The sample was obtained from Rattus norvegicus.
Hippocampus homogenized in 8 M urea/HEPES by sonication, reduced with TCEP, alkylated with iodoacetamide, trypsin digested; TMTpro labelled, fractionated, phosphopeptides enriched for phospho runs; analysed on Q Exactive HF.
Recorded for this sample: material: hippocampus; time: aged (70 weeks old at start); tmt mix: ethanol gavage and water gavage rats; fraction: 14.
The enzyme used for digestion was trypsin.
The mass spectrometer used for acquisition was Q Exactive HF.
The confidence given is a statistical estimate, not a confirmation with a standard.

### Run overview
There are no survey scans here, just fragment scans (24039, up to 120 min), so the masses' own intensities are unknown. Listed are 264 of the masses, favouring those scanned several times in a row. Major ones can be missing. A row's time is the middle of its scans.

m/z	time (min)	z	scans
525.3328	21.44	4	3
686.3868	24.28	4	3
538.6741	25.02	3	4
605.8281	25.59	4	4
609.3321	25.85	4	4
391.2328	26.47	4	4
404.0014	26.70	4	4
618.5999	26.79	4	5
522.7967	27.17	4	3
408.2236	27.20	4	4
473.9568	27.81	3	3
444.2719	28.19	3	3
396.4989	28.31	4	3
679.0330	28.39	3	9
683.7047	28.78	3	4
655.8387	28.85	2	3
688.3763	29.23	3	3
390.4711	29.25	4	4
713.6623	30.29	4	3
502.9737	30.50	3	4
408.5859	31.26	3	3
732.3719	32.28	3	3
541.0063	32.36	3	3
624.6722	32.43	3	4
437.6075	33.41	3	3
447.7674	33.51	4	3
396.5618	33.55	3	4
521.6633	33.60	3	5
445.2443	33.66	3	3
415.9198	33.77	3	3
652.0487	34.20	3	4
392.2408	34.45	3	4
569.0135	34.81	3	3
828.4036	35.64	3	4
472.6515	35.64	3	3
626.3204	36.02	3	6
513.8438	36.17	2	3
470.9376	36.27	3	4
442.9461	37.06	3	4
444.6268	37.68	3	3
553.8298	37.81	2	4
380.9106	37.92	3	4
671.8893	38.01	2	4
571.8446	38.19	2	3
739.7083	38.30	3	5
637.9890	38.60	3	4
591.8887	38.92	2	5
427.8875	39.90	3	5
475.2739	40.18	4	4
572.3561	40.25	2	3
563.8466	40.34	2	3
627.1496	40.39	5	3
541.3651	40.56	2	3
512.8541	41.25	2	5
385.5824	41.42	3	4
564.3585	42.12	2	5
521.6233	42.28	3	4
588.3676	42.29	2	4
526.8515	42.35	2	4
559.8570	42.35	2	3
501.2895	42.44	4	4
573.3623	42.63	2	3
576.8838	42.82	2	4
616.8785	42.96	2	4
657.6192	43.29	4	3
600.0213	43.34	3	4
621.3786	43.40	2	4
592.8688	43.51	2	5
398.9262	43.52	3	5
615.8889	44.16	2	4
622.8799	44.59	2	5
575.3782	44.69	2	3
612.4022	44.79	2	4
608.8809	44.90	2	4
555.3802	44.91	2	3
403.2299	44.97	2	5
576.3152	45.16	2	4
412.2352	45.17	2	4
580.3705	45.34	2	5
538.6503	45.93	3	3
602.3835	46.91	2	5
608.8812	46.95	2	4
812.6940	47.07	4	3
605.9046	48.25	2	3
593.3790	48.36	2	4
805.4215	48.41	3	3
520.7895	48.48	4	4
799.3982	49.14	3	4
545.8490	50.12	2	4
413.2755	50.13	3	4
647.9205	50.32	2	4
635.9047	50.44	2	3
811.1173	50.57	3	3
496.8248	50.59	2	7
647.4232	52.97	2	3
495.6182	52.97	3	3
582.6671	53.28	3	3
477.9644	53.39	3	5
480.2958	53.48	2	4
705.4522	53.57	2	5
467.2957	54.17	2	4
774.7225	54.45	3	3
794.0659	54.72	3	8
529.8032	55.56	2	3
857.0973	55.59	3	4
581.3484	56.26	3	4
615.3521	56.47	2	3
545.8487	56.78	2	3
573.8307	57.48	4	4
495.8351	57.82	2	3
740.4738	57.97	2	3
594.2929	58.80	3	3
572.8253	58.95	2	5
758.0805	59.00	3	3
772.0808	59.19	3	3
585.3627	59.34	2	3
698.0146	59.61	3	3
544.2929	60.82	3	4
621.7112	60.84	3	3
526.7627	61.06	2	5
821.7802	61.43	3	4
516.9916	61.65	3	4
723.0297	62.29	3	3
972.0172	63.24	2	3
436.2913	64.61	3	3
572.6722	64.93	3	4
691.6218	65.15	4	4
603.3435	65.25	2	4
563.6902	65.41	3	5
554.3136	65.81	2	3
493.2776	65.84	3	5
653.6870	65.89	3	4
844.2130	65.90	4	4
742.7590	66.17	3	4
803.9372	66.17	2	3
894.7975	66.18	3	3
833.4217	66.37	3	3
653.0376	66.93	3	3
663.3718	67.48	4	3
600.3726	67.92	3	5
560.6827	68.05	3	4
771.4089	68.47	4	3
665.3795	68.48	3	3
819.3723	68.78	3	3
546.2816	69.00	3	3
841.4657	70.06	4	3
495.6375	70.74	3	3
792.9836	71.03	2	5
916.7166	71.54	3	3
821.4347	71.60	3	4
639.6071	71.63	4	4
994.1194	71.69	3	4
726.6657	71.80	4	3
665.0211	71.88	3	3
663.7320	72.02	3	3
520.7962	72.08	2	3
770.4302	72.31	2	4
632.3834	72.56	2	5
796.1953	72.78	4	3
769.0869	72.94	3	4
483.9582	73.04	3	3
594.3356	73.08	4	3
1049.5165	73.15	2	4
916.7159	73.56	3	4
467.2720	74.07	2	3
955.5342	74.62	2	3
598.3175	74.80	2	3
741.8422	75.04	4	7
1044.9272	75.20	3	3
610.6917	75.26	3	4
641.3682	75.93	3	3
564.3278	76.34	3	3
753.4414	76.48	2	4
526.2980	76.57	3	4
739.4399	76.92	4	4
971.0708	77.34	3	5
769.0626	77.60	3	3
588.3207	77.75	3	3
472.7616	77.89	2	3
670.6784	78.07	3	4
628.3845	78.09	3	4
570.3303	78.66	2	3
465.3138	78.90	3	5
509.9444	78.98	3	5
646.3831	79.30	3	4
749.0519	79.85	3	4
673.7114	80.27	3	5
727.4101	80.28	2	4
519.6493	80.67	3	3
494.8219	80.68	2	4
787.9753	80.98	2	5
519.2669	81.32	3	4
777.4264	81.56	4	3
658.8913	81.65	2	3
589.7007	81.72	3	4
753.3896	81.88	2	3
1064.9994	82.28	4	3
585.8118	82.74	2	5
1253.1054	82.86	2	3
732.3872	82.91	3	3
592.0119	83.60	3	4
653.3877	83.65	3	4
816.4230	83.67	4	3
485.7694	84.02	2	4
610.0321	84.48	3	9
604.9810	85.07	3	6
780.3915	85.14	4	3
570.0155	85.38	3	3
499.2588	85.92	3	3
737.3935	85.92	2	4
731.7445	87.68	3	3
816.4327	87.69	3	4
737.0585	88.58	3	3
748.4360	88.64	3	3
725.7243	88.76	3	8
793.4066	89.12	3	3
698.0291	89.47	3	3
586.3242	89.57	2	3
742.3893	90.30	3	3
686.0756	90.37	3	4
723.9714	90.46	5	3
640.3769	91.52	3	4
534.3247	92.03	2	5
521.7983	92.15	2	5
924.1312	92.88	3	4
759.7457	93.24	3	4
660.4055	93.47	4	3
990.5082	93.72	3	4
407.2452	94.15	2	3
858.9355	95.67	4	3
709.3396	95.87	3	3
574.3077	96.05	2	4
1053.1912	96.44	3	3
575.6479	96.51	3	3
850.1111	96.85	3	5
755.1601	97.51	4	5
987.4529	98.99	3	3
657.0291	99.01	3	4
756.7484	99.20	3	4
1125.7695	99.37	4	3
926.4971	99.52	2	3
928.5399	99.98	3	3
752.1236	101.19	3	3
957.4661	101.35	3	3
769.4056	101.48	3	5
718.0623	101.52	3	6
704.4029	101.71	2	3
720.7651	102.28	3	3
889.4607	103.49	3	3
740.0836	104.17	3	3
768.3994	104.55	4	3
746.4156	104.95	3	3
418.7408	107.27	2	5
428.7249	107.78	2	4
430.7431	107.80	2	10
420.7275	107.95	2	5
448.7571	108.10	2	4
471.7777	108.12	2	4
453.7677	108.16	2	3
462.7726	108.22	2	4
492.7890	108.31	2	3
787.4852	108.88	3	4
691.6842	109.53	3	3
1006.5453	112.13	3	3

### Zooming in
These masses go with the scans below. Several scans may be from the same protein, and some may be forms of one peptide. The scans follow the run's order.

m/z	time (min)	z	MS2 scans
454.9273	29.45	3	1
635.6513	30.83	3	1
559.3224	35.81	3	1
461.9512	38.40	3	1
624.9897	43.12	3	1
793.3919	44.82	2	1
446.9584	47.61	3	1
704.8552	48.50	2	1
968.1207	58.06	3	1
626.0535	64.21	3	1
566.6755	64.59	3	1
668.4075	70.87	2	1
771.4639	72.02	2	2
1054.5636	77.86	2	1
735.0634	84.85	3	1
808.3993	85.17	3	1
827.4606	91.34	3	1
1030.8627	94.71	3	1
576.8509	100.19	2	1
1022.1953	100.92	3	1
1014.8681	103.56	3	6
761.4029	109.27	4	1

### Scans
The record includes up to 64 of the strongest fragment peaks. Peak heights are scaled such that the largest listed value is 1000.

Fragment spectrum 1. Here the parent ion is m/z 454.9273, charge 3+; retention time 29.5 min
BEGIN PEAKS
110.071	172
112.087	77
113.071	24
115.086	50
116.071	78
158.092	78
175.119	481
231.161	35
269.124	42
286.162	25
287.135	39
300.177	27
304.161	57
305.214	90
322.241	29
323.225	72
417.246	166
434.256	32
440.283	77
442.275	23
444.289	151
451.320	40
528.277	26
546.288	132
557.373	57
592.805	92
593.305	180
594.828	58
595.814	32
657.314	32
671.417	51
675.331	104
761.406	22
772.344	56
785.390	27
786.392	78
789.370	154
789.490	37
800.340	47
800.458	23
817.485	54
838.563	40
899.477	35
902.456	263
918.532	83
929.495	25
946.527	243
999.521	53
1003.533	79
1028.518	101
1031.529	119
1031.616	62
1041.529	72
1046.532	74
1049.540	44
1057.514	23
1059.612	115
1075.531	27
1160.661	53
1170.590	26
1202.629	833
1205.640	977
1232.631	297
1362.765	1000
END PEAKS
Explained peaks:
175.119  y1 +R
304.161  y2 +E
417.246  y3 +I
546.288  y4 +E
675.331  y5 +E
789.370  y6 +N
902.456  y7 +I
231.161  b1^2 +[+304.2071]-R
817.485  b4 +INE
946.527  b5 +E
1059.612  b6 +I
594.828  b7^2 +E
158.092  y1-17
287.135  y2-17
528.277  y4-18
657.314  y5-18
772.344  y6-17
557.373  b2-17
671.417  b3-17
800.458  b4-17
929.495  b5-17
789.490  a4
918.532  a5
1031.616  a6
1362.765  precursor
112.087  imm R-17
305.214  intact tag
Rank 1: [+304.2071]-RINEEIER (tentative); alternatively [+304.2071]-RLNEELER (tentative)
From: Cullin-3 (Cul3, B5DF89) (or a close relative)

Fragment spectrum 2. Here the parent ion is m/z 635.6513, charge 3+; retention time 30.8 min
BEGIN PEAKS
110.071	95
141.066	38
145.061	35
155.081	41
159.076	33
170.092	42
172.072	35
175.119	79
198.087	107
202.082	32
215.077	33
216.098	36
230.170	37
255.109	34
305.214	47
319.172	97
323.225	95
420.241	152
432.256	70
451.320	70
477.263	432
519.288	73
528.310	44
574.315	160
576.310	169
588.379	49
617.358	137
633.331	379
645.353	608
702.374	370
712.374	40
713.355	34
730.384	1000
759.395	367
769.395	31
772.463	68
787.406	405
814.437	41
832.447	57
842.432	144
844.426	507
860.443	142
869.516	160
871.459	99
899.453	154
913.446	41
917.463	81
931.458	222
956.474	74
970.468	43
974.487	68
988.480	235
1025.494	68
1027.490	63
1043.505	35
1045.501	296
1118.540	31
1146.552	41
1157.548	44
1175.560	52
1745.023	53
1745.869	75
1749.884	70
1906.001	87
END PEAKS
Explained peaks:
175.119  y1 +R
319.172  y3 +GS
432.256  y4 +L
519.288  y5 +S
576.310  y6 +G
633.331  y7 +G
730.384  y8 +P
787.406  y9 +G
844.426  y10 +G
931.458  y11 +S
988.480  y12 +G
1045.501  y13 +G
1146.552  y14 +T
420.241  b1 +[+304.2071]-D
477.263  b2 +G
574.315  b3 +P
645.353  b4 +A
702.374  b5 +G
759.395  b6 +G
860.443  b7 +T
917.463  b8 +G
974.487  b9 +G
1118.540  b11 +SG
1175.560  b12 +G
712.374  y8-18
713.355  y8-17
769.395  y9-18
913.446  y11-18
970.468  y12-18
1027.490  y13-18
842.432  b7-18
899.453  b8-18
956.474  b9-18
1043.505  b10-18
1157.548  b12-18
617.358  a4
832.447  a7
141.066  GT-18 internal
145.061  GS internal
155.081  GP internal
159.076  GT internal
198.087  GGT-18 internal
202.082  GGS internal
216.098  GGT internal
305.214  intact tag
Rank 1: [+304.2071]-DGPAGGTGGSGGPGGSLGSR (firm)
From: SH3 and multiple ankyrin repeat domains protein 1 (Shank1, Q9WV48)

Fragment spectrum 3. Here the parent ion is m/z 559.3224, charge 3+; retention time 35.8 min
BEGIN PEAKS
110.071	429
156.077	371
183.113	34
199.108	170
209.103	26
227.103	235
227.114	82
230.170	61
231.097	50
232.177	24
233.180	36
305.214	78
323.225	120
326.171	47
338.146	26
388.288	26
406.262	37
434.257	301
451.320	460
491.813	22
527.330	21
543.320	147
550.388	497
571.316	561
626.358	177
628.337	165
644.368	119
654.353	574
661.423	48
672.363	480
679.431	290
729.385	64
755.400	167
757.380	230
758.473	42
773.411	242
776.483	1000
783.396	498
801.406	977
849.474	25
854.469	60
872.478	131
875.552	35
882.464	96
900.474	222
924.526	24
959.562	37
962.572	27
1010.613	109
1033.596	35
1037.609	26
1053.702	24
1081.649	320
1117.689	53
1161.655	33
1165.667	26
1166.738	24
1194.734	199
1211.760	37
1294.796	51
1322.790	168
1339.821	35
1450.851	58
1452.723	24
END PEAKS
Explained peaks:
451.320  y1 +K[+304.2071]
550.388  y2 +V
679.431  y3 +E
776.483  y4 +P
875.552  y5 +V
434.257  b1 +[+304.2071]-E
571.316  b2 +H
672.363  b3 +T
801.406  b4 +E
900.474  b5 +V
661.423  y3-18
758.473  y4-18
654.353  b3-18
783.396  b4-18
882.464  b5-18
406.262  a1
543.320  a2
644.368  a3
773.411  a4
872.478  a5
199.108  PE-28 internal
227.103  PE internal
231.097  TE internal
326.171  EVP internal
110.071  imm H
305.214  intact tag
Rank 1: [+304.2071]-EHTEVPEVK[+304.2071] (firm)
From: Phosphatidylinositol-3,5-bisphosphate 3-phosphatase MTMR3 (Mtmr3, Q5PQT2)

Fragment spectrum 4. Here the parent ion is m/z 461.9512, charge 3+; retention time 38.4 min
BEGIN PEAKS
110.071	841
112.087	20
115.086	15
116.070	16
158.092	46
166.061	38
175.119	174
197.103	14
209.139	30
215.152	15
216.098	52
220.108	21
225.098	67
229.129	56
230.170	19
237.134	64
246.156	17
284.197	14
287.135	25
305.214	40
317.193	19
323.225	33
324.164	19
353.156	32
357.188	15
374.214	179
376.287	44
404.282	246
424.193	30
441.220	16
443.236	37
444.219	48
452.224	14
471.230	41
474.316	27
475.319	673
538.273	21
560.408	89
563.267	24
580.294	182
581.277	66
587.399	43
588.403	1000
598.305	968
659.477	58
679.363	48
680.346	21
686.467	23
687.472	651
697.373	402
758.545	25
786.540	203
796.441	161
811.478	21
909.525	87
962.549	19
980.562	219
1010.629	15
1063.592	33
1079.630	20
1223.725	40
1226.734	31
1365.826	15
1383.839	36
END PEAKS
Explained peaks:
175.119  y1 +R
246.156  y2 +A
317.193  y3 +A
374.214  y4 +G
598.305  y6 +HS
697.373  y7 +V
796.441  y8 +V
909.525  y9 +L
980.562  y10 +A
404.282  b1 +[+304.2071]-V
475.319  b2 +A
588.403  b3 +L
687.472  b4 +V
786.540  b5 +V
1010.629  b7 +HS
158.092  y1-17
229.129  y2-17
357.188  y4-17
443.236  y5-18
444.219  y5-17
580.294  y6-18
581.277  y6-17
679.363  y7-18
680.346  y7-17
962.549  y10-18
376.287  a1
560.408  a3
659.477  a4
758.545  a5
1383.839  precursor
197.103  HS-28 internal
209.139  VH-28 internal
216.098  SGA internal
225.098  HS internal
237.134  VH internal
284.197  ALV internal
287.135  SGAA internal
324.164  VHS internal
353.156  HSGA internal
110.071  imm H
112.087  imm R-17
305.214  intact tag
Rank 1: [+304.2071]-VALVVHSGAAR (firm)
From: Syntaxin-4 (Stx4, Q08850)

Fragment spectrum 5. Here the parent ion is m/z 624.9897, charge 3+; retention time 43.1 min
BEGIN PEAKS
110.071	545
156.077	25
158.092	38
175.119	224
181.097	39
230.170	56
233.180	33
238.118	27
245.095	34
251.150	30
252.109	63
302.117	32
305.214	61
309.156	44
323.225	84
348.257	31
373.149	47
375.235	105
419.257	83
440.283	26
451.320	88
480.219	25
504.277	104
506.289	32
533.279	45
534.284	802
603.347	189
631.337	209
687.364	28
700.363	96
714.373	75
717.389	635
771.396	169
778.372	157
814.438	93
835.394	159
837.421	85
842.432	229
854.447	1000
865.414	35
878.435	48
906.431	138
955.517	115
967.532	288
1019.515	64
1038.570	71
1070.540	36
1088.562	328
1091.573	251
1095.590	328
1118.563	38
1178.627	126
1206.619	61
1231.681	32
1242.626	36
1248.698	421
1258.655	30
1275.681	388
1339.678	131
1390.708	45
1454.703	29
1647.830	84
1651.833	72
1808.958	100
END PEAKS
Explained peaks:
175.119  y1 +R
375.235  y3 +SL
504.277  y4 +E
603.347  y5 +V
717.389  y6 +N
854.447  y7 +H
967.532  y8 +I
1038.570  y9 +A
1095.590  y10 +G
1242.626  y11 +M[+15.9949]
1339.678  y12 +P
1454.703  y13 +D
419.257  b1 +[+304.2071]-N
534.284  b2 +D
631.337  b3 +P
778.372  b4 +M[+15.9949]
835.394  b5 +G
906.431  b6 +A
1019.515  b7 +I
158.092  y1-17
700.363  y6-17
837.421  y7-17
1178.627  y11-64
1275.681  y12-64
1390.708  y13-64
714.373  b4-64
771.396  b5-64
842.432  b6-64
955.517  b7-64
1206.619  b9-64
506.289  a2
878.435  a6
245.095  PM[+15.9949] internal
251.150  IH internal
252.109  HN internal
302.117  PM[+15.9949]G internal
480.219  HNVE internal
110.071  imm H
305.214  intact tag
Rank 1: [+304.2071]-NDPM[+15.9949]GAIHNVESLR (firm)
From: Mitochondrial chaperone BCS1 (Bcs1l, A6JVV4)

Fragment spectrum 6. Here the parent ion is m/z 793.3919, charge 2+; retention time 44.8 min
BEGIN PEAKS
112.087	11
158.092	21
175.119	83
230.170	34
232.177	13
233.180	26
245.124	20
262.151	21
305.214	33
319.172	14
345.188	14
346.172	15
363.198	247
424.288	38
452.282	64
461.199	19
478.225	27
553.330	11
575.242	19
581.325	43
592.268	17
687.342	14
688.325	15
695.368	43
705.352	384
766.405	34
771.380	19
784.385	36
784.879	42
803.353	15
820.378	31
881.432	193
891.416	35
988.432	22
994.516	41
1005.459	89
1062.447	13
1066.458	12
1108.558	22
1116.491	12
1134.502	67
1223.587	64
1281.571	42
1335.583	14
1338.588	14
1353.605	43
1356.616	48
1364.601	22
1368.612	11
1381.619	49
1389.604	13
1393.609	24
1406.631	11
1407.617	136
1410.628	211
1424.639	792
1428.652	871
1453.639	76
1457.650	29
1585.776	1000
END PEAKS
Explained peaks:
175.119  y1 +R
262.151  y2 +S
363.198  y3 +T
478.225  y4 +D
592.268  y5 +N
705.352  y6 +L
820.378  y7 +D
891.416  y8 +A
1005.459  y9 +N
1134.502  y10 +E
452.282  b1 +[+304.2071]-F
581.325  b2 +E
695.368  b3 +N
766.405  b4 +A
881.432  b5 +D
994.516  b6 +L
1108.558  b7 +N
1223.587  b8 +D
158.092  y1-17
245.124  y2-17
345.188  y3-18
346.172  y3-17
461.199  y4-17
575.242  y5-17
687.342  y6-18
688.325  y6-17
803.353  y7-17
988.432  y9-17
1116.491  y10-18
424.288  a1
553.330  a2
784.385  precursor-18^2
784.879  precursor-17^2
1585.776  precursor
112.087  imm R-17
305.214  intact tag
Rank 1: [+304.2071]-FENADLNDTSR (firm)
From: BCAS3 microtubule associated cell migration factor (Bcas3, A0A8I6A420)

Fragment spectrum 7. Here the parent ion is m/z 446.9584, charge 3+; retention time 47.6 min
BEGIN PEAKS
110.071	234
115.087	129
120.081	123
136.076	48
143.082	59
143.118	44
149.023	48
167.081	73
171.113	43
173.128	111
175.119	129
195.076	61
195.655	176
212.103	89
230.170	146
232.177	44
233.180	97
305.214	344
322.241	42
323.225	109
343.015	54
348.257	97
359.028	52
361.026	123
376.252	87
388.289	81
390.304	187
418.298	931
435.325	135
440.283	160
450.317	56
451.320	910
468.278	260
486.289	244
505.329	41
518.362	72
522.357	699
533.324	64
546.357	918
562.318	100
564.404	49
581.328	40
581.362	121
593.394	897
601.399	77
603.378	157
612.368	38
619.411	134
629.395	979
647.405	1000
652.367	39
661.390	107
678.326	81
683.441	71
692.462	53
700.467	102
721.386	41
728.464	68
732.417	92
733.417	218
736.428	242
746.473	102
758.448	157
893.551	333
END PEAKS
Explained peaks:
451.320  y1 +K[+304.2071]
522.357  y2 +A
593.394  y3 +A
692.462  y4 +V
418.298  b1 +[+304.2071]-I
546.357  b2 +Q
647.405  b3 +T
746.473  b4 +V
505.329  y2-17
629.395  b3-18
728.464  b4-18
390.304  a1
518.362  a2
619.411  a3
115.087  AA-28 internal
143.082  AA internal
143.118  VA-28 internal
171.113  VA internal
305.214  intact tag
Rank 1: [+304.2071]-IQTVAAK[+304.2071] (firm)
From: Cullin-3 (Cul3, B5DF89)

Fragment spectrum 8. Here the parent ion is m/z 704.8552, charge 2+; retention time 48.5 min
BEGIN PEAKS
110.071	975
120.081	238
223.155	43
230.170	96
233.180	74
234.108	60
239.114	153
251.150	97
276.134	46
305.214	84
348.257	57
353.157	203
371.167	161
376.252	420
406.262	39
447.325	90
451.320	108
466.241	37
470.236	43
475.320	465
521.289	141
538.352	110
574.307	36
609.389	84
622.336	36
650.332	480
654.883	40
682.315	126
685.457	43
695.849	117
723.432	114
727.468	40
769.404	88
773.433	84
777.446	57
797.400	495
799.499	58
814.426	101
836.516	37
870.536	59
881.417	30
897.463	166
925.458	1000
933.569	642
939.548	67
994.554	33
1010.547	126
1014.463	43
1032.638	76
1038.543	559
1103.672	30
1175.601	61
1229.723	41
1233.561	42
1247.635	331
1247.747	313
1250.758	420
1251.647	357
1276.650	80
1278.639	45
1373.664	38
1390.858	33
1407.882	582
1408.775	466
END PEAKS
Explained peaks:
234.108  y2 +TN
371.167  y3 +H
406.262  b1 +[+304.2071]-T
521.289  b2 +D
650.332  b3 +E
797.400  b4 +F
925.458  b5 +Q
1038.543  b6 +L
1175.601  b7 +H
1276.650  b8 +T
353.157  y3-18
466.241  y4-18
622.336  a3
769.404  a4
897.463  a5
1010.547  a6
695.849  precursor-18^2
223.155  LH-28 internal
239.114  HT internal
251.150  LH internal
276.134  FQ internal
110.071  imm H
120.081  imm F
305.214  intact tag
Rank 1: [+304.2071]-TDEFQLHTN (firm)
From: Non-selective voltage-gated ion channel VDAC1 (Vdac1, Q9Z2L0)

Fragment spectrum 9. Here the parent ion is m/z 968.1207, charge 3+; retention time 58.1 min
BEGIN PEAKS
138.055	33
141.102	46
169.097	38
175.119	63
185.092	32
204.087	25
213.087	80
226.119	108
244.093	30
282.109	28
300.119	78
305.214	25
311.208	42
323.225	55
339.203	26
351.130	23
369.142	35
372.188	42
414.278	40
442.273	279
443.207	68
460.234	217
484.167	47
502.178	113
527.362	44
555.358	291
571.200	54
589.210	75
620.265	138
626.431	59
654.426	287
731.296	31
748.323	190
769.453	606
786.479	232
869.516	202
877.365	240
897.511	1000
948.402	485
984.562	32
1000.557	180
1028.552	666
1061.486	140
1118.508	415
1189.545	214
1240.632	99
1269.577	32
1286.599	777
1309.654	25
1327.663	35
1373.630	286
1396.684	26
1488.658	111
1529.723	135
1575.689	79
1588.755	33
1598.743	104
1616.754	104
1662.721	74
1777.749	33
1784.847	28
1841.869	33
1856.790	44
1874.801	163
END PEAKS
Explained peaks:
175.119  y1 +R
460.234  y4 +PGM
620.265  y5 +C[+57.0215]
748.323  y6 +Q
877.365  y7 +E
948.402  y8 +A
1061.486  y9 +L
1118.508  y10 +G
1189.545  y11 +A
1286.599  y12 +P
1373.630  y13 +S
1488.658  y14 +D
1575.689  y15 +S
1662.721  y16 +S
1777.749  y17 +D
1874.801  y18 +P
442.273  b1 +[+304.2071]-H
555.358  b2 +L
654.426  b3 +V
769.453  b4 +D
897.511  b5 +Q
1028.552  b6 +M
1240.632  b8 +PD
1327.663  b9 +S
1529.723  b11 +SD
1616.754  b12 +S
1784.847  b14 +PA
1841.869  b15 +G
443.207  y4-17
731.296  y6-17
1269.577  y12-17
1856.790  y18-18
1309.654  b9-18
1396.684  b10-18
1598.743  b12-18
414.278  a1
527.362  a2
626.431  a3
869.516  a5
1000.557  a6
1588.755  a12
141.102  PA-28 internal
169.097  PA internal
185.092  SP internal
213.087  PD internal
226.119  PAG internal
244.093  DQ internal
282.109  PDS-18 internal
300.119  PDS internal
339.203  PAGL internal
502.178  PDSSD internal
589.210  PDSSDS internal
305.214  intact tag
Rank 1: [+304.2071]-HLVDQMPDSSDSPAGLAEQC[+57.0215]PGMR (firm)
From: Cyclin-dependent kinase inhibitor 1B (Cdkn1b, A0ABK0LCD0)

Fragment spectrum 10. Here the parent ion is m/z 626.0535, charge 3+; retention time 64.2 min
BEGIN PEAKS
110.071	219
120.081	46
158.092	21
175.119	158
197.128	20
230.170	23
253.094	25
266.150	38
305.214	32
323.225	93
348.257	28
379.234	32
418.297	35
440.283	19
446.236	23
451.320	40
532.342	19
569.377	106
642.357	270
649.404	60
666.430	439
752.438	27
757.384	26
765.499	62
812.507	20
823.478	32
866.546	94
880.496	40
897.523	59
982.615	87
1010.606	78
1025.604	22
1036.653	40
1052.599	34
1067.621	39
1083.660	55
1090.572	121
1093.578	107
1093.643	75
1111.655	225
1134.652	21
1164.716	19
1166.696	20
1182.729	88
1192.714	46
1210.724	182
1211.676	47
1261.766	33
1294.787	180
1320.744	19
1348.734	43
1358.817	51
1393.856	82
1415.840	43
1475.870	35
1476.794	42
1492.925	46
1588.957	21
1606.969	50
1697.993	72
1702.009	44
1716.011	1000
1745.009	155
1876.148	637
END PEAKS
Explained peaks:
175.119  y1 +R
569.377  y5
666.430  y6 +P
765.499  y7 +V
866.546  y8 +T
1036.653  y10 +GL
1164.716  y12 +GA
1261.766  y13 +P
1358.817  y14 +P
1415.840  y15 +G
897.523  b7
1010.606  b8 +L
1111.655  b9 +T
1210.724  b10 +V
1475.870  b13 +PPA
1588.957  b14 +L
158.092  y1-17
649.404  y6-17
752.438  b5-17
823.478  b6-17
880.496  b7-17
1093.643  b9-18
1192.714  b10-18
982.615  a8
1083.660  a9
1182.729  a10
1876.148  precursor
266.150  PPA internal
379.234  PPAL internal
305.214  intact tag
Rank 1: [+304.2071]-RGPPGAGLTVPPALLR (firm)
From: SH3 and multiple ankyrin repeat domains protein 1 (Shank1, Q9WV48)

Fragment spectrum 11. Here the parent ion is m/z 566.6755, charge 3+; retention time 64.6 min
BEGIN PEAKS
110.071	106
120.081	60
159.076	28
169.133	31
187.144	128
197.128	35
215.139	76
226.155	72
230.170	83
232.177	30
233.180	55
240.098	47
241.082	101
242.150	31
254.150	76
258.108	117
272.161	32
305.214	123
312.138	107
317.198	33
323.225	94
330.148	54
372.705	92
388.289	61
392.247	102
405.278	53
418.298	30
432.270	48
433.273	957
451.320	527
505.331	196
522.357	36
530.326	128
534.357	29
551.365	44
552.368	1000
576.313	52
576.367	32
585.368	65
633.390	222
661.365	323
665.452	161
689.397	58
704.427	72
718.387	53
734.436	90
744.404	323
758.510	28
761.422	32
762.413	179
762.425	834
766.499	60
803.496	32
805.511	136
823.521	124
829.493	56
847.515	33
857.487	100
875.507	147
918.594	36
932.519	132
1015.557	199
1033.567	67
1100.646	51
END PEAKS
Explained peaks:
451.320  y1 +K[+304.2071]
552.368  y2 +T
665.452  y3 +I
766.499  y4 +T
823.521  y5 +G
433.273  b1 +[+304.2071]-Q
530.326  b2 +P
661.365  b3 +M
762.413  b4 +T
932.519  b6 +LG
1033.567  b7 +T
534.357  y2-18
805.511  y5-18
918.594  y6-18
744.404  b4-18
857.487  b5-18
1015.557  b7-18
405.278  a1
159.076  GT internal
187.144  TL-28 internal
197.128  TL-18 internal
215.139  TL internal
254.150  TLG-18 internal
272.161  TLG internal
312.138  PMT-18 internal
330.148  PMT internal
305.214  intact tag
Rank 1: [+304.2071]-QPMTLGTITK[+304.2071] (firm)
From: BCAS3 microtubule associated cell migration factor (Bcas3, A0A8I6A420)

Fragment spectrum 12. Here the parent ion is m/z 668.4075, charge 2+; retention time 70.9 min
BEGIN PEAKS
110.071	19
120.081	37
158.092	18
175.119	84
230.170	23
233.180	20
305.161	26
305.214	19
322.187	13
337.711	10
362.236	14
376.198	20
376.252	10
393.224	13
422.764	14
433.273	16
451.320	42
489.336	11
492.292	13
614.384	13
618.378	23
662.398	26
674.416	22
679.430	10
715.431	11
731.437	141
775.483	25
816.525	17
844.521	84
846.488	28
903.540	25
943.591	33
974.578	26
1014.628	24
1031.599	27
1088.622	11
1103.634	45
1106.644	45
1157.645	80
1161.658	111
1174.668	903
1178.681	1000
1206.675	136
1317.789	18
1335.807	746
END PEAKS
Explained peaks:
175.119  y1 +R
322.187  y2 +F
393.224  y3 +A
492.292  y4 +V
662.398  y6 +GL
775.483  y7 +L
903.540  y8 +Q
974.578  y9 +A
362.236  b1 +[+304.2071]-G
433.273  b2 +A
674.416  b4 +QL
731.437  b5 +G
844.521  b6 +L
943.591  b7 +V
1014.628  b8 +A
158.092  y1-17
305.161  y2-17
376.198  y3-17
816.525  a6
1335.807  precursor
120.081  imm F
305.214  intact tag
Rank 1: [+304.2071]-GAQLGLVAFR (firm)
From: Mitochondrial chaperone BCS1 (Bcs1l, A6JVV4)

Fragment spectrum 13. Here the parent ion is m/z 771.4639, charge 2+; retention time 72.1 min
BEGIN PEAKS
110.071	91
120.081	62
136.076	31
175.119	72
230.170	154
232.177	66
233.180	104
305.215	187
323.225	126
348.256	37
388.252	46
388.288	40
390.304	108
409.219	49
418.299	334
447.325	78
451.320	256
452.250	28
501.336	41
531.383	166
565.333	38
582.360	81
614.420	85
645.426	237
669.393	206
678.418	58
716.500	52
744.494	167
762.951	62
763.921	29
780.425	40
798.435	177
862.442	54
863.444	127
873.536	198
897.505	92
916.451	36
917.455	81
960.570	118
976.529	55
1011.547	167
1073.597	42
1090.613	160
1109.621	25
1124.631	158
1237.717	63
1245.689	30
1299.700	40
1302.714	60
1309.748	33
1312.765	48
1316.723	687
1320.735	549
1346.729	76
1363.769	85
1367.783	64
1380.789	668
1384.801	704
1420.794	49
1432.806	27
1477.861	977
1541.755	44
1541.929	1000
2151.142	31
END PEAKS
Explained peaks:
451.320  y1 +K[+304.2071]
582.360  y2 +M
669.393  y3 +S
798.435  y4 +E
897.505  y5 +V
1011.547  y6 +N
1124.631  y7 +L
418.299  b1 +[+304.2071]-L
531.383  b2 +L
645.426  b3 +N
744.494  b4 +V
873.536  b5 +E
960.570  b6 +S
565.333  y2-17
780.425  y4-18
1073.597  b7-18
390.304  a1
716.500  a4
762.951  precursor-17^2
1541.929  precursor
305.215  intact tag
Rank 1: [+304.2071]-LLNVESMK[+304.2071] (firm)
From: TBC1 domain family, member 15 (Tbc1d15, F7EZ89)

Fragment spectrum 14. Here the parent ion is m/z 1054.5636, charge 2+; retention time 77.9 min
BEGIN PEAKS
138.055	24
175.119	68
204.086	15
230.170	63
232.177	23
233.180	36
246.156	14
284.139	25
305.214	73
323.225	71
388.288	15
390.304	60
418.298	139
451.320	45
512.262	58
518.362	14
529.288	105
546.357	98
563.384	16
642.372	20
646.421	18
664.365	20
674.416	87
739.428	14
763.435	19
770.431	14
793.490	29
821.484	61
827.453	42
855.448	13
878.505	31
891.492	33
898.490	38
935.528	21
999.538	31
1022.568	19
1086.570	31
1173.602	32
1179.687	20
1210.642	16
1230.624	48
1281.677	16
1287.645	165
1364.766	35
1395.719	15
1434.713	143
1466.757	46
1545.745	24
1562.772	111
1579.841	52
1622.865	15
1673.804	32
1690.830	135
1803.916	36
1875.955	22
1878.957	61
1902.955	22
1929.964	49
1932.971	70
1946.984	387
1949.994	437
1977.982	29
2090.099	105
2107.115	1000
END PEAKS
Explained peaks:
175.119  y1 +R
246.156  y2 +A
529.288  y4 +PW
642.372  y5 +L
770.431  y7 +GA
827.453  y8 +G
898.490  y9 +A
999.538  y10 +T
1086.570  y11 +S
1173.602  y12 +S
1230.624  y13 +G
1287.645  y14 +G
1434.713  y15 +F
1562.772  y16 +Q
1690.830  y17 +Q
418.298  b1 +[+304.2071]-L
546.357  b2 +Q
674.416  b3 +Q
821.484  b4 +F
878.505  b5 +G
935.528  b6 +G
1022.568  b7 +S
1210.642  b9 +ST
1281.677  b10 +A
1395.719  b12 +GG
1466.757  b13 +A
1579.841  b14 +L
512.262  y4-17
1545.745  y16-17
1673.804  y17-17
390.304  a1
518.362  a2
646.421  a3
793.490  a4
305.214  intact tag
Rank 1: [+304.2071]-LQQFGGSSTAGGALPWAR (firm)
From: SH3 and multiple ankyrin repeat domains protein 1 (Shank1, Q9WV48)

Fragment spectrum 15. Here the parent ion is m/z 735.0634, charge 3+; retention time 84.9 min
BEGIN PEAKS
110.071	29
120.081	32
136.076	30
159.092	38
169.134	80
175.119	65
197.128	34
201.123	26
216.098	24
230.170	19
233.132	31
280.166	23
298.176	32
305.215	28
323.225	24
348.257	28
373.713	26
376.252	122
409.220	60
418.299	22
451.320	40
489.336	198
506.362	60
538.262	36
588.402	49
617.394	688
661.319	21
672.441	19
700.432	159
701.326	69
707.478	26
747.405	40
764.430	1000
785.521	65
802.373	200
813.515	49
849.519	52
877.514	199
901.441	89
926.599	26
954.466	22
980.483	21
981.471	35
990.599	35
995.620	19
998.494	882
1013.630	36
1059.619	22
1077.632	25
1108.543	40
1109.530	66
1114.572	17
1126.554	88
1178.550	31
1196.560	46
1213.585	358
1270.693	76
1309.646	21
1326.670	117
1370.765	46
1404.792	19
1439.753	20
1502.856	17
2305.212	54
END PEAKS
Explained peaks:
175.119  y1 +R
409.220  y3 +AY
538.262  y4 +E
701.326  y5 +Y
802.373  y6 +T
901.441  y7 +V
998.494  y8 +P
1126.554  y9 +Q
1213.585  y10 +S
1326.670  y11 +L
1439.753  y12 +I
376.252  b1 +[+304.2071]-A
489.336  b2 +L
617.394  b3 +Q
764.430  b4 +M[+15.9949]
877.514  b5 +I
990.599  b6 +L
1077.632  b7 +S
1502.856  b11
980.483  y8-18
981.471  y8-17
1108.543  y9-18
1109.530  y9-17
1196.560  y10-17
1309.646  y11-17
700.432  b4-64
747.405  b4-17
813.515  b5-64
926.599  b6-64
1013.630  b7-64
1059.619  b7-18
348.257  a1
849.519  a5
169.134  PV-28 internal
197.128  PV internal
201.123  LS internal
216.098  SQ internal
280.166  PVT-18 internal
298.176  PVT internal
661.319  PVTYEA internal
136.076  imm Y
305.215  intact tag
Rank 1: [+304.2071]-ALQM[+15.9949]ILSQPVTYEAYR (firm)
From: Bcl2-like 13 (Bcl2l13, A0A8I6ABQ2)

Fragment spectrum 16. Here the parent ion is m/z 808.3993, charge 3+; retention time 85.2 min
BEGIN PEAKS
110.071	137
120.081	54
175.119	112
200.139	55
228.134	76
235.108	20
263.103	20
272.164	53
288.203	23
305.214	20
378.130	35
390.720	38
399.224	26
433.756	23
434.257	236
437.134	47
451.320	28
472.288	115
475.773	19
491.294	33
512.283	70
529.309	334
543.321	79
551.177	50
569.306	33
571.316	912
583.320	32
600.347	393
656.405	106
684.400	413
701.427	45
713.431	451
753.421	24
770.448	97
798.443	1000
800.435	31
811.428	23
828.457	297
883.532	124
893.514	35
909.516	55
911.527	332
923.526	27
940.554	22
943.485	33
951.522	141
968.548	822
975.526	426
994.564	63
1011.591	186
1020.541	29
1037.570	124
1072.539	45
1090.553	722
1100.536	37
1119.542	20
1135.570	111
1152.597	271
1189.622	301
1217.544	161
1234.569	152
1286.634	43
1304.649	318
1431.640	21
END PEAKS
Explained peaks:
175.119  y1 +R
288.203  y2 +I
472.288  y4 +PS
529.309  y5 +G
600.347  y6 +A
713.431  y7 +I
828.457  y8 +D
975.526  y9 +F
1090.553  y10 +D
1189.622  y11 +V
1304.649  y12 +D
434.257  b1 +[+304.2071]-E
571.316  b2 +H
684.400  b3 +I
798.443  b4 +N
911.527  b5 +L
968.548  b6 +G
1119.542  b7 +C[+47.9847]
1234.569  b8 +D
228.134  y4-17^2
512.283  y5-17
583.320  y6-17
811.428  y8-17
1072.539  y10-18
1286.634  y12-18
390.720  b4-18^2
893.514  b5-18
951.522  b6-17
475.773  b6-18^2
1217.544  b8-17
1431.640  b10-17
543.321  a2
656.405  a3
770.448  a4
883.532  a5
940.554  a6
235.108  DF-28 internal
263.103  DF internal
378.130  DFD internal
437.134  LGC[+47.9847]D internal
110.071  imm H
120.081  imm F
305.214  intact tag
Rank 1: [+304.2071]-EHINLGC[+47.9847]DVDFDIAGPSIR (good)
From: Non-selective voltage-gated ion channel VDAC1 (Vdac1, Q9Z2L0)

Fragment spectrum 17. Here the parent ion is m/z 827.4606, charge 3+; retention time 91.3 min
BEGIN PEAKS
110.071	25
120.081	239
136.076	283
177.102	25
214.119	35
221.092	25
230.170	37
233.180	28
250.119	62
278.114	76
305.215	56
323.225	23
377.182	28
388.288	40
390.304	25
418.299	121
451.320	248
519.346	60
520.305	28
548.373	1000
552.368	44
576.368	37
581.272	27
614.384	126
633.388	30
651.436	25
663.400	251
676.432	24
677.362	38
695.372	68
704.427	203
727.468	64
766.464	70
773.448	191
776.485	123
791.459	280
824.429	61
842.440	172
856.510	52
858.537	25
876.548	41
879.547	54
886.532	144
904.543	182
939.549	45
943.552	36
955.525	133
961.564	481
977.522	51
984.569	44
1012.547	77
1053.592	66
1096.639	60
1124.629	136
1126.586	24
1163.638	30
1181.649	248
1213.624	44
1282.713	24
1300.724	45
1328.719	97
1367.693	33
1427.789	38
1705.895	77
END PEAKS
Explained peaks:
451.320  y1 +K[+304.2071]
548.373  y2 +P
663.400  y3 +D
776.485  y4 +I
939.549  y5 +Y
1053.592  y6 +N
418.299  b1 +[+304.2071]-I
519.346  b2 +T
576.368  b3 +G
704.427  b4 +Q
791.459  b5 +S
904.543  b6 +L
961.564  b7 +G
1124.629  b8 +Y
1181.649  b9 +G
1328.719  b10 +F
1427.789  b11 +V
1282.713  y8-17
773.448  b5-18
886.532  b6-18
943.552  b7-18
1163.638  b9-18
390.304  a1
676.432  a4
876.548  a6
1096.639  a8
1300.724  a10
214.119  VN internal
221.092  GY internal
250.119  NY-28 internal
278.114  NY internal
377.182  VNY internal
120.081  imm F
136.076  imm Y
305.215  intact tag
Rank 1: [+304.2071]-ITGQSLGYGFVNYIDPK[+304.2071] (firm)
From: ELAV-like protein 4 (Elavl4, O09032) (or a close relative)

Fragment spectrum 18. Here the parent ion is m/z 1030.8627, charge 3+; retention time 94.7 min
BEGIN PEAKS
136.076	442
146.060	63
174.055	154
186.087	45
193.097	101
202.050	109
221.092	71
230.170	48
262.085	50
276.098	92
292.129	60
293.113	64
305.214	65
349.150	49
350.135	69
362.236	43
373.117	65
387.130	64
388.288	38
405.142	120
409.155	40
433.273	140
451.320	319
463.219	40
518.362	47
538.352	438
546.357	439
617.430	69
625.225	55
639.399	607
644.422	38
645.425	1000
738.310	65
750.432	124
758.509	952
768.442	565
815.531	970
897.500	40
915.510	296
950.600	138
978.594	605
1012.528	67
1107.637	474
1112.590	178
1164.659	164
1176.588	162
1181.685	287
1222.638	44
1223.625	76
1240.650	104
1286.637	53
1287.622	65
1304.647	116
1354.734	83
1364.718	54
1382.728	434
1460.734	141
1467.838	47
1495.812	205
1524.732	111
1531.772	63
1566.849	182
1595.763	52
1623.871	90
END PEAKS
Explained peaks:
451.320  y1 +K[+304.2071]
538.352  y2 +S
639.399  y3 +T
768.442  y4 +E
915.510  y5 +F
1176.588  y7 +M[+15.9949]N
1304.647  y8 +Q
1524.732  y10 +GY
1595.763  y11 +A
362.236  b1 +[+304.2071]-G
433.273  b2 +A
546.357  b3 +L
645.425  b4 +V
758.509  b5 +L
815.531  b6 +G
978.594  b7 +Y
1107.637  b8 +E
1164.659  b9 +G
1382.728  b10 +W[+31.9898]
1495.812  b11 +L
1566.849  b12 +A
1623.871  b13 +G
750.432  y4-18
897.500  y5-18
1012.528  y6-17
1112.590  y7-64
1240.650  y8-64
1286.637  y8-18
1287.622  y8-17
1460.734  y10-64
1531.772  y11-64
1364.718  b10-18
518.362  a3
617.430  a4
950.600  a7
1354.734  a10
193.097  GY-28 internal
221.092  GY internal
262.085  M[+15.9949]N internal
276.098  GW[+31.9898] internal
292.129  YQ internal
293.113  YE internal
349.150  GYQ internal
350.135  GYE internal
387.130  EGW[+31.9898]-18 internal
405.142  EGW[+31.9898] internal
409.155  M[+15.9949]NF internal
463.219  LGYE internal
136.076  imm Y
305.214  intact tag
Rank 1: [+304.2071]-GALVLGYEGW[+31.9898]LAGYQM[+15.9949]NFETSK[+304.2071] (good)
From: Non-selective voltage-gated ion channel VDAC1 (Vdac1, Q9Z2L0)

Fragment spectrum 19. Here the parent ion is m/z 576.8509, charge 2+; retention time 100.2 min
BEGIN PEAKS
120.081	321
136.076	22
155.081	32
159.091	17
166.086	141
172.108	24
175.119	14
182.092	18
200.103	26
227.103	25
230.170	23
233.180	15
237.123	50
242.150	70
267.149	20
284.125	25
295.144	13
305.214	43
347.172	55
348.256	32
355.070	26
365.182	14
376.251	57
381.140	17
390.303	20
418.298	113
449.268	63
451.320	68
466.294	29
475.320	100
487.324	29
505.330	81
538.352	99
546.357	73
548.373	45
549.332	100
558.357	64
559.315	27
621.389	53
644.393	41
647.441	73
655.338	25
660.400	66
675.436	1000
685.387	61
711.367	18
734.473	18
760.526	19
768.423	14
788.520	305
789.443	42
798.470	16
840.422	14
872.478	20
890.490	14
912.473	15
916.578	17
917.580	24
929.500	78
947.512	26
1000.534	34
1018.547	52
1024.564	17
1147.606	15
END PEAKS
Explained peaks:
166.086  y1 +F
237.123  y2 +A
365.182  y3 +Q
418.298  b1 +[+304.2071]-L
505.330  b2 +S
675.436  b4 +AV
788.520  b5 +I
916.578  b6 +Q
347.172  y3-18
487.324  b2-18
558.357  b3-18
390.303  a1
548.373  a3
647.441  a4
760.526  a5
172.108  QA-28 internal
200.103  QA internal
242.150  IQ internal
120.081  imm F
305.214  intact tag
Rank 1: [+304.2071]-LSAVIQAF (firm)
From: E3 ubiquitin-protein ligase HACE1 (Hace1, D3ZBM7)

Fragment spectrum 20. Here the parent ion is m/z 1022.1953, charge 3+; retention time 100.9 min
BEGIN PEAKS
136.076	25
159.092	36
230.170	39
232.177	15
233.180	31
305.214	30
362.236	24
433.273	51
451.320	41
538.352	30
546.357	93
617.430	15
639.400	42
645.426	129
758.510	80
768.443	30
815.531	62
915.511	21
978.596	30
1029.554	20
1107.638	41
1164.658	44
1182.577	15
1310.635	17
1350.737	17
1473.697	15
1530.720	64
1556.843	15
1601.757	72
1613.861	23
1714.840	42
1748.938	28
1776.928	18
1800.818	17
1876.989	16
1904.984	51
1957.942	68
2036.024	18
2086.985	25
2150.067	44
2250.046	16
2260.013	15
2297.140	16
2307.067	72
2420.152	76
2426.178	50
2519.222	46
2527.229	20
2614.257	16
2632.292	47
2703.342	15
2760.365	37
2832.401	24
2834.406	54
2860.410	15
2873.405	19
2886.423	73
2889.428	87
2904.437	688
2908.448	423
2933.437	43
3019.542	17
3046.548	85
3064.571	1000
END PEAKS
Explained peaks: -
Rank 1: none found

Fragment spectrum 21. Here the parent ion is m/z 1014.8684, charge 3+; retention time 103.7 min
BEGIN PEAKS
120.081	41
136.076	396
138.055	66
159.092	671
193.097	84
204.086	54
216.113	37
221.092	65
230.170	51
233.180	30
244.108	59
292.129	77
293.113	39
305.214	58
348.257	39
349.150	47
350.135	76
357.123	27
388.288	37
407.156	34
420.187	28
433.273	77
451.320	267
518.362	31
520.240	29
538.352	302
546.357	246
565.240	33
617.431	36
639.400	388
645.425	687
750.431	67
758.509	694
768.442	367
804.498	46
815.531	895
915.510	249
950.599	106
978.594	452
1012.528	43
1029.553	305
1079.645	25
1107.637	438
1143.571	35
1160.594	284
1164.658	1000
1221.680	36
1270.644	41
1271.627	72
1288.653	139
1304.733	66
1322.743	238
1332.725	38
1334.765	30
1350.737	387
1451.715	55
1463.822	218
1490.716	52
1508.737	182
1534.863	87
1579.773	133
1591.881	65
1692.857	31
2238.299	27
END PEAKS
Relative to scan 18, this peptide measures about 47.98 Da lighter. Shared peaks include that scan's b7, b8, b9, y1, y2, y3, y4 and y5.
Explained peaks:
451.320  y1 +K[+304.2071]
538.352  y2 +S
639.400  y3 +T
768.442  y4 +E
915.510  y5 +F
1029.553  y6 +N
1160.594  y7 +M
1288.653  y8 +Q
1451.715  y9 +Y
1508.737  y10 +G
1579.773  y11 +A
1692.857  y12 +L
433.273  b2 +[+304.2071]-GA
546.357  b3 +L
645.425  b4 +V
758.509  b5 +L
815.531  b6 +G
978.594  b7 +Y
1107.637  b8 +E
1164.658  b9 +G
1350.737  b10 +W
1463.822  b11 +L
1534.863  b12 +A
1591.881  b13 +G
750.431  y4-18
1012.528  y6-17
1143.571  y7-17
1270.644  y8-18
1271.627  y8-17
1490.716  y10-18
1332.725  b10-18
518.362  a3
617.431  a4
950.599  a7
1079.645  a8
1322.743  a10
193.097  GY-28 internal
216.113  GW-28 internal
221.092  GY internal
244.108  GW internal
292.129  YQ internal
293.113  YE internal
349.150  GYQ internal
350.135  GYE internal
407.156  GYEG internal
420.187  AGYQ internal
120.081  imm F
136.076  imm Y
159.092  imm W
305.214  intact tag
Rank 1: [+304.2071]-GALVLGYEGWLAGYQMNFETSK[+304.2071] (firm)
From: Non-selective voltage-gated ion channel VDAC1 (Vdac1, Q9Z2L0)

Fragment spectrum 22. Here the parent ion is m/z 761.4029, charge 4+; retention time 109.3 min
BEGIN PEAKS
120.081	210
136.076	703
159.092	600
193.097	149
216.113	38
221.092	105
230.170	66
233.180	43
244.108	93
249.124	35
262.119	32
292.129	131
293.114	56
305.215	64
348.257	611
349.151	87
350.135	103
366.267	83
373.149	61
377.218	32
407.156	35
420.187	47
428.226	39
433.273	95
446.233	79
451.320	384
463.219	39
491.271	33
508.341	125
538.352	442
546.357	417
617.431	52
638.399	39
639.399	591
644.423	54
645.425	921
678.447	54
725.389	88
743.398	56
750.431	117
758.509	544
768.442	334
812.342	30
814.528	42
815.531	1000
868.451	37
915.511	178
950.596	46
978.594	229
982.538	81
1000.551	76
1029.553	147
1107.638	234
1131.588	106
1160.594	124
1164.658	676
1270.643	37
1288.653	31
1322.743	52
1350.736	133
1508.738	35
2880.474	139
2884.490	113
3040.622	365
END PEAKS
The same neutral mass as scan 21, in a different charge state, but 6 min later. The peaks in common include that scan's y2, y3, y4, y5, y6, y7, y8 and y10.
Explained peaks:
451.320  y1 +K[+304.2071]
538.352  y2 +S
639.399  y3 +T
768.442  y4 +E
915.511  y5 +F
1029.553  y6 +N
1160.594  y7 +M
1288.653  y8 +Q
1508.738  y10 +GY
433.273  b2 +[+304.2071]-GA
546.357  b3 +L
645.425  b4 +V
758.509  b5 +L
815.531  b6 +G
978.594  b7 +Y
1107.638  b8 +E
1164.658  b9 +G
1350.736  b10 +W
750.431  y4-18
1270.643  y8-18
617.431  a4
950.596  a7
1322.743  a10
193.097  GY-28 internal
216.113  GW-28 internal
221.092  GY internal
244.108  GW internal
262.119  NF internal
292.129  YQ internal
293.114  YE internal
349.151  GYQ internal
350.135  GYE internal
373.149  EGW internal
407.156  GYEG internal
420.187  AGYQ internal
428.226  GWLA internal
463.219  LGYE internal
120.081  imm F
136.076  imm Y
159.092  imm W
305.215  intact tag
Rank 1: [+304.2071]-GALVLGYEGWLAGYQMNFETSK[+304.2071] (firm)
From: Non-selective voltage-gated ion channel VDAC1 (Vdac1, Q9Z2L0)

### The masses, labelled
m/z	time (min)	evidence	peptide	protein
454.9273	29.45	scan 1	[+304.2071]-RINEEIER (I or L uncertain)	Cul3 (or a close relative)
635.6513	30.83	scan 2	[+304.2071]-DGPAGGTGGSGGPGGSLGSR	Shank1
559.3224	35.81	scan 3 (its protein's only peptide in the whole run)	[+304.2071]-EHTEVPEVK[+304.2071]	Mtmr3 (rests on one peptide)
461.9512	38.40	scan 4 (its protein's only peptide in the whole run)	[+304.2071]-VALVVHSGAAR	Stx4 (rests on one peptide)
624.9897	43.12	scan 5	[+304.2071]-NDPM[+15.9949]GAIHNVESLR	Bcs1l
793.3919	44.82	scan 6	[+304.2071]-FENADLNDTSR	Bcas3
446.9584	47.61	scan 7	[+304.2071]-IQTVAAK[+304.2071]	Cul3
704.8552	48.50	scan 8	[+304.2071]-TDEFQLHTN	Vdac1
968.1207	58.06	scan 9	[+304.2071]-HLVDQMPDSSDSPAGLAEQC[+57.0215]PGMR	Cdkn1b
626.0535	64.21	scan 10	[+304.2071]-RGPPGAGLTVPPALLR	Shank1
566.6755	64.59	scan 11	[+304.2071]-QPMTLGTITK[+304.2071]	Bcas3
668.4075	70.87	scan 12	[+304.2071]-GAQLGLVAFR	Bcs1l
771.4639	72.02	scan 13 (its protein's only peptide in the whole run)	[+304.2071]-LLNVESMK[+304.2071]	Tbc1d15 (rests on one peptide)
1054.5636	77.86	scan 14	[+304.2071]-LQQFGGSSTAGGALPWAR	Shank1
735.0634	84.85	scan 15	[+304.2071]-ALQM[+15.9949]ILSQPVTYEAYR	Bcl2l13
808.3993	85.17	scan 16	[+304.2071]-EHINLGC[+47.9847]DVDFDIAGPSIR	Vdac1
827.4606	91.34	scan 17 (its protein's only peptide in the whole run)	[+304.2071]-ITGQSLGYGFVNYIDPK[+304.2071]	Elavl4 (or a close relative) (rests on one peptide)
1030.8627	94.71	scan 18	[+304.2071]-GALVLGYEGW[+31.9898]LAGYQM[+15.9949]NFETSK[+304.2071]	Vdac1
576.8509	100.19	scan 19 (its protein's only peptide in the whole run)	[+304.2071]-LSAVIQAF	Hace1 (rests on one peptide)
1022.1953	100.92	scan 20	unassigned	-
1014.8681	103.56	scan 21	[+304.2071]-GALVLGYEGWLAGYQMNFETSK[+304.2071]	Vdac1
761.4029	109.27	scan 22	[+304.2071]-GALVLGYEGWLAGYQMNFETSK[+304.2071]	Vdac1

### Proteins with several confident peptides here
- Scans 1 and 7: 2 peptides of Cullin-3 (Cul3, B5DF89). These scans cover residues 240-247 and 674-680 of its 768 residues. 1 of the peptides could also come from a close relative.
- Scans 2, 10 and 14: 3 peptides of SH3 and multiple ankyrin repeat domains protein 1 (Shank1, Q9WV48). These scans cover residues 421-436, 525-544 and 1884-1901 of its 2167 residues.
- Scans 5 and 12: 2 peptides of Mitochondrial chaperone BCS1 (Bcs1l, A6JVV4). These scans cover residues 35-44 and 405-418 of its 418 residues.
- Scans 6 and 11: 2 peptides of BCAS3 microtubule associated cell migration factor (Bcas3, A0A8I6A420). These scans cover residues 65-75 and 534-543 of its 928 residues.
- Scans 8, 16, 18, 21 and 22: 3 peptides of Non-selective voltage-gated ion channel VDAC1 (Vdac1, Q9Z2L0). These scans cover residues 121-161 and 175-183 of its 283 residues.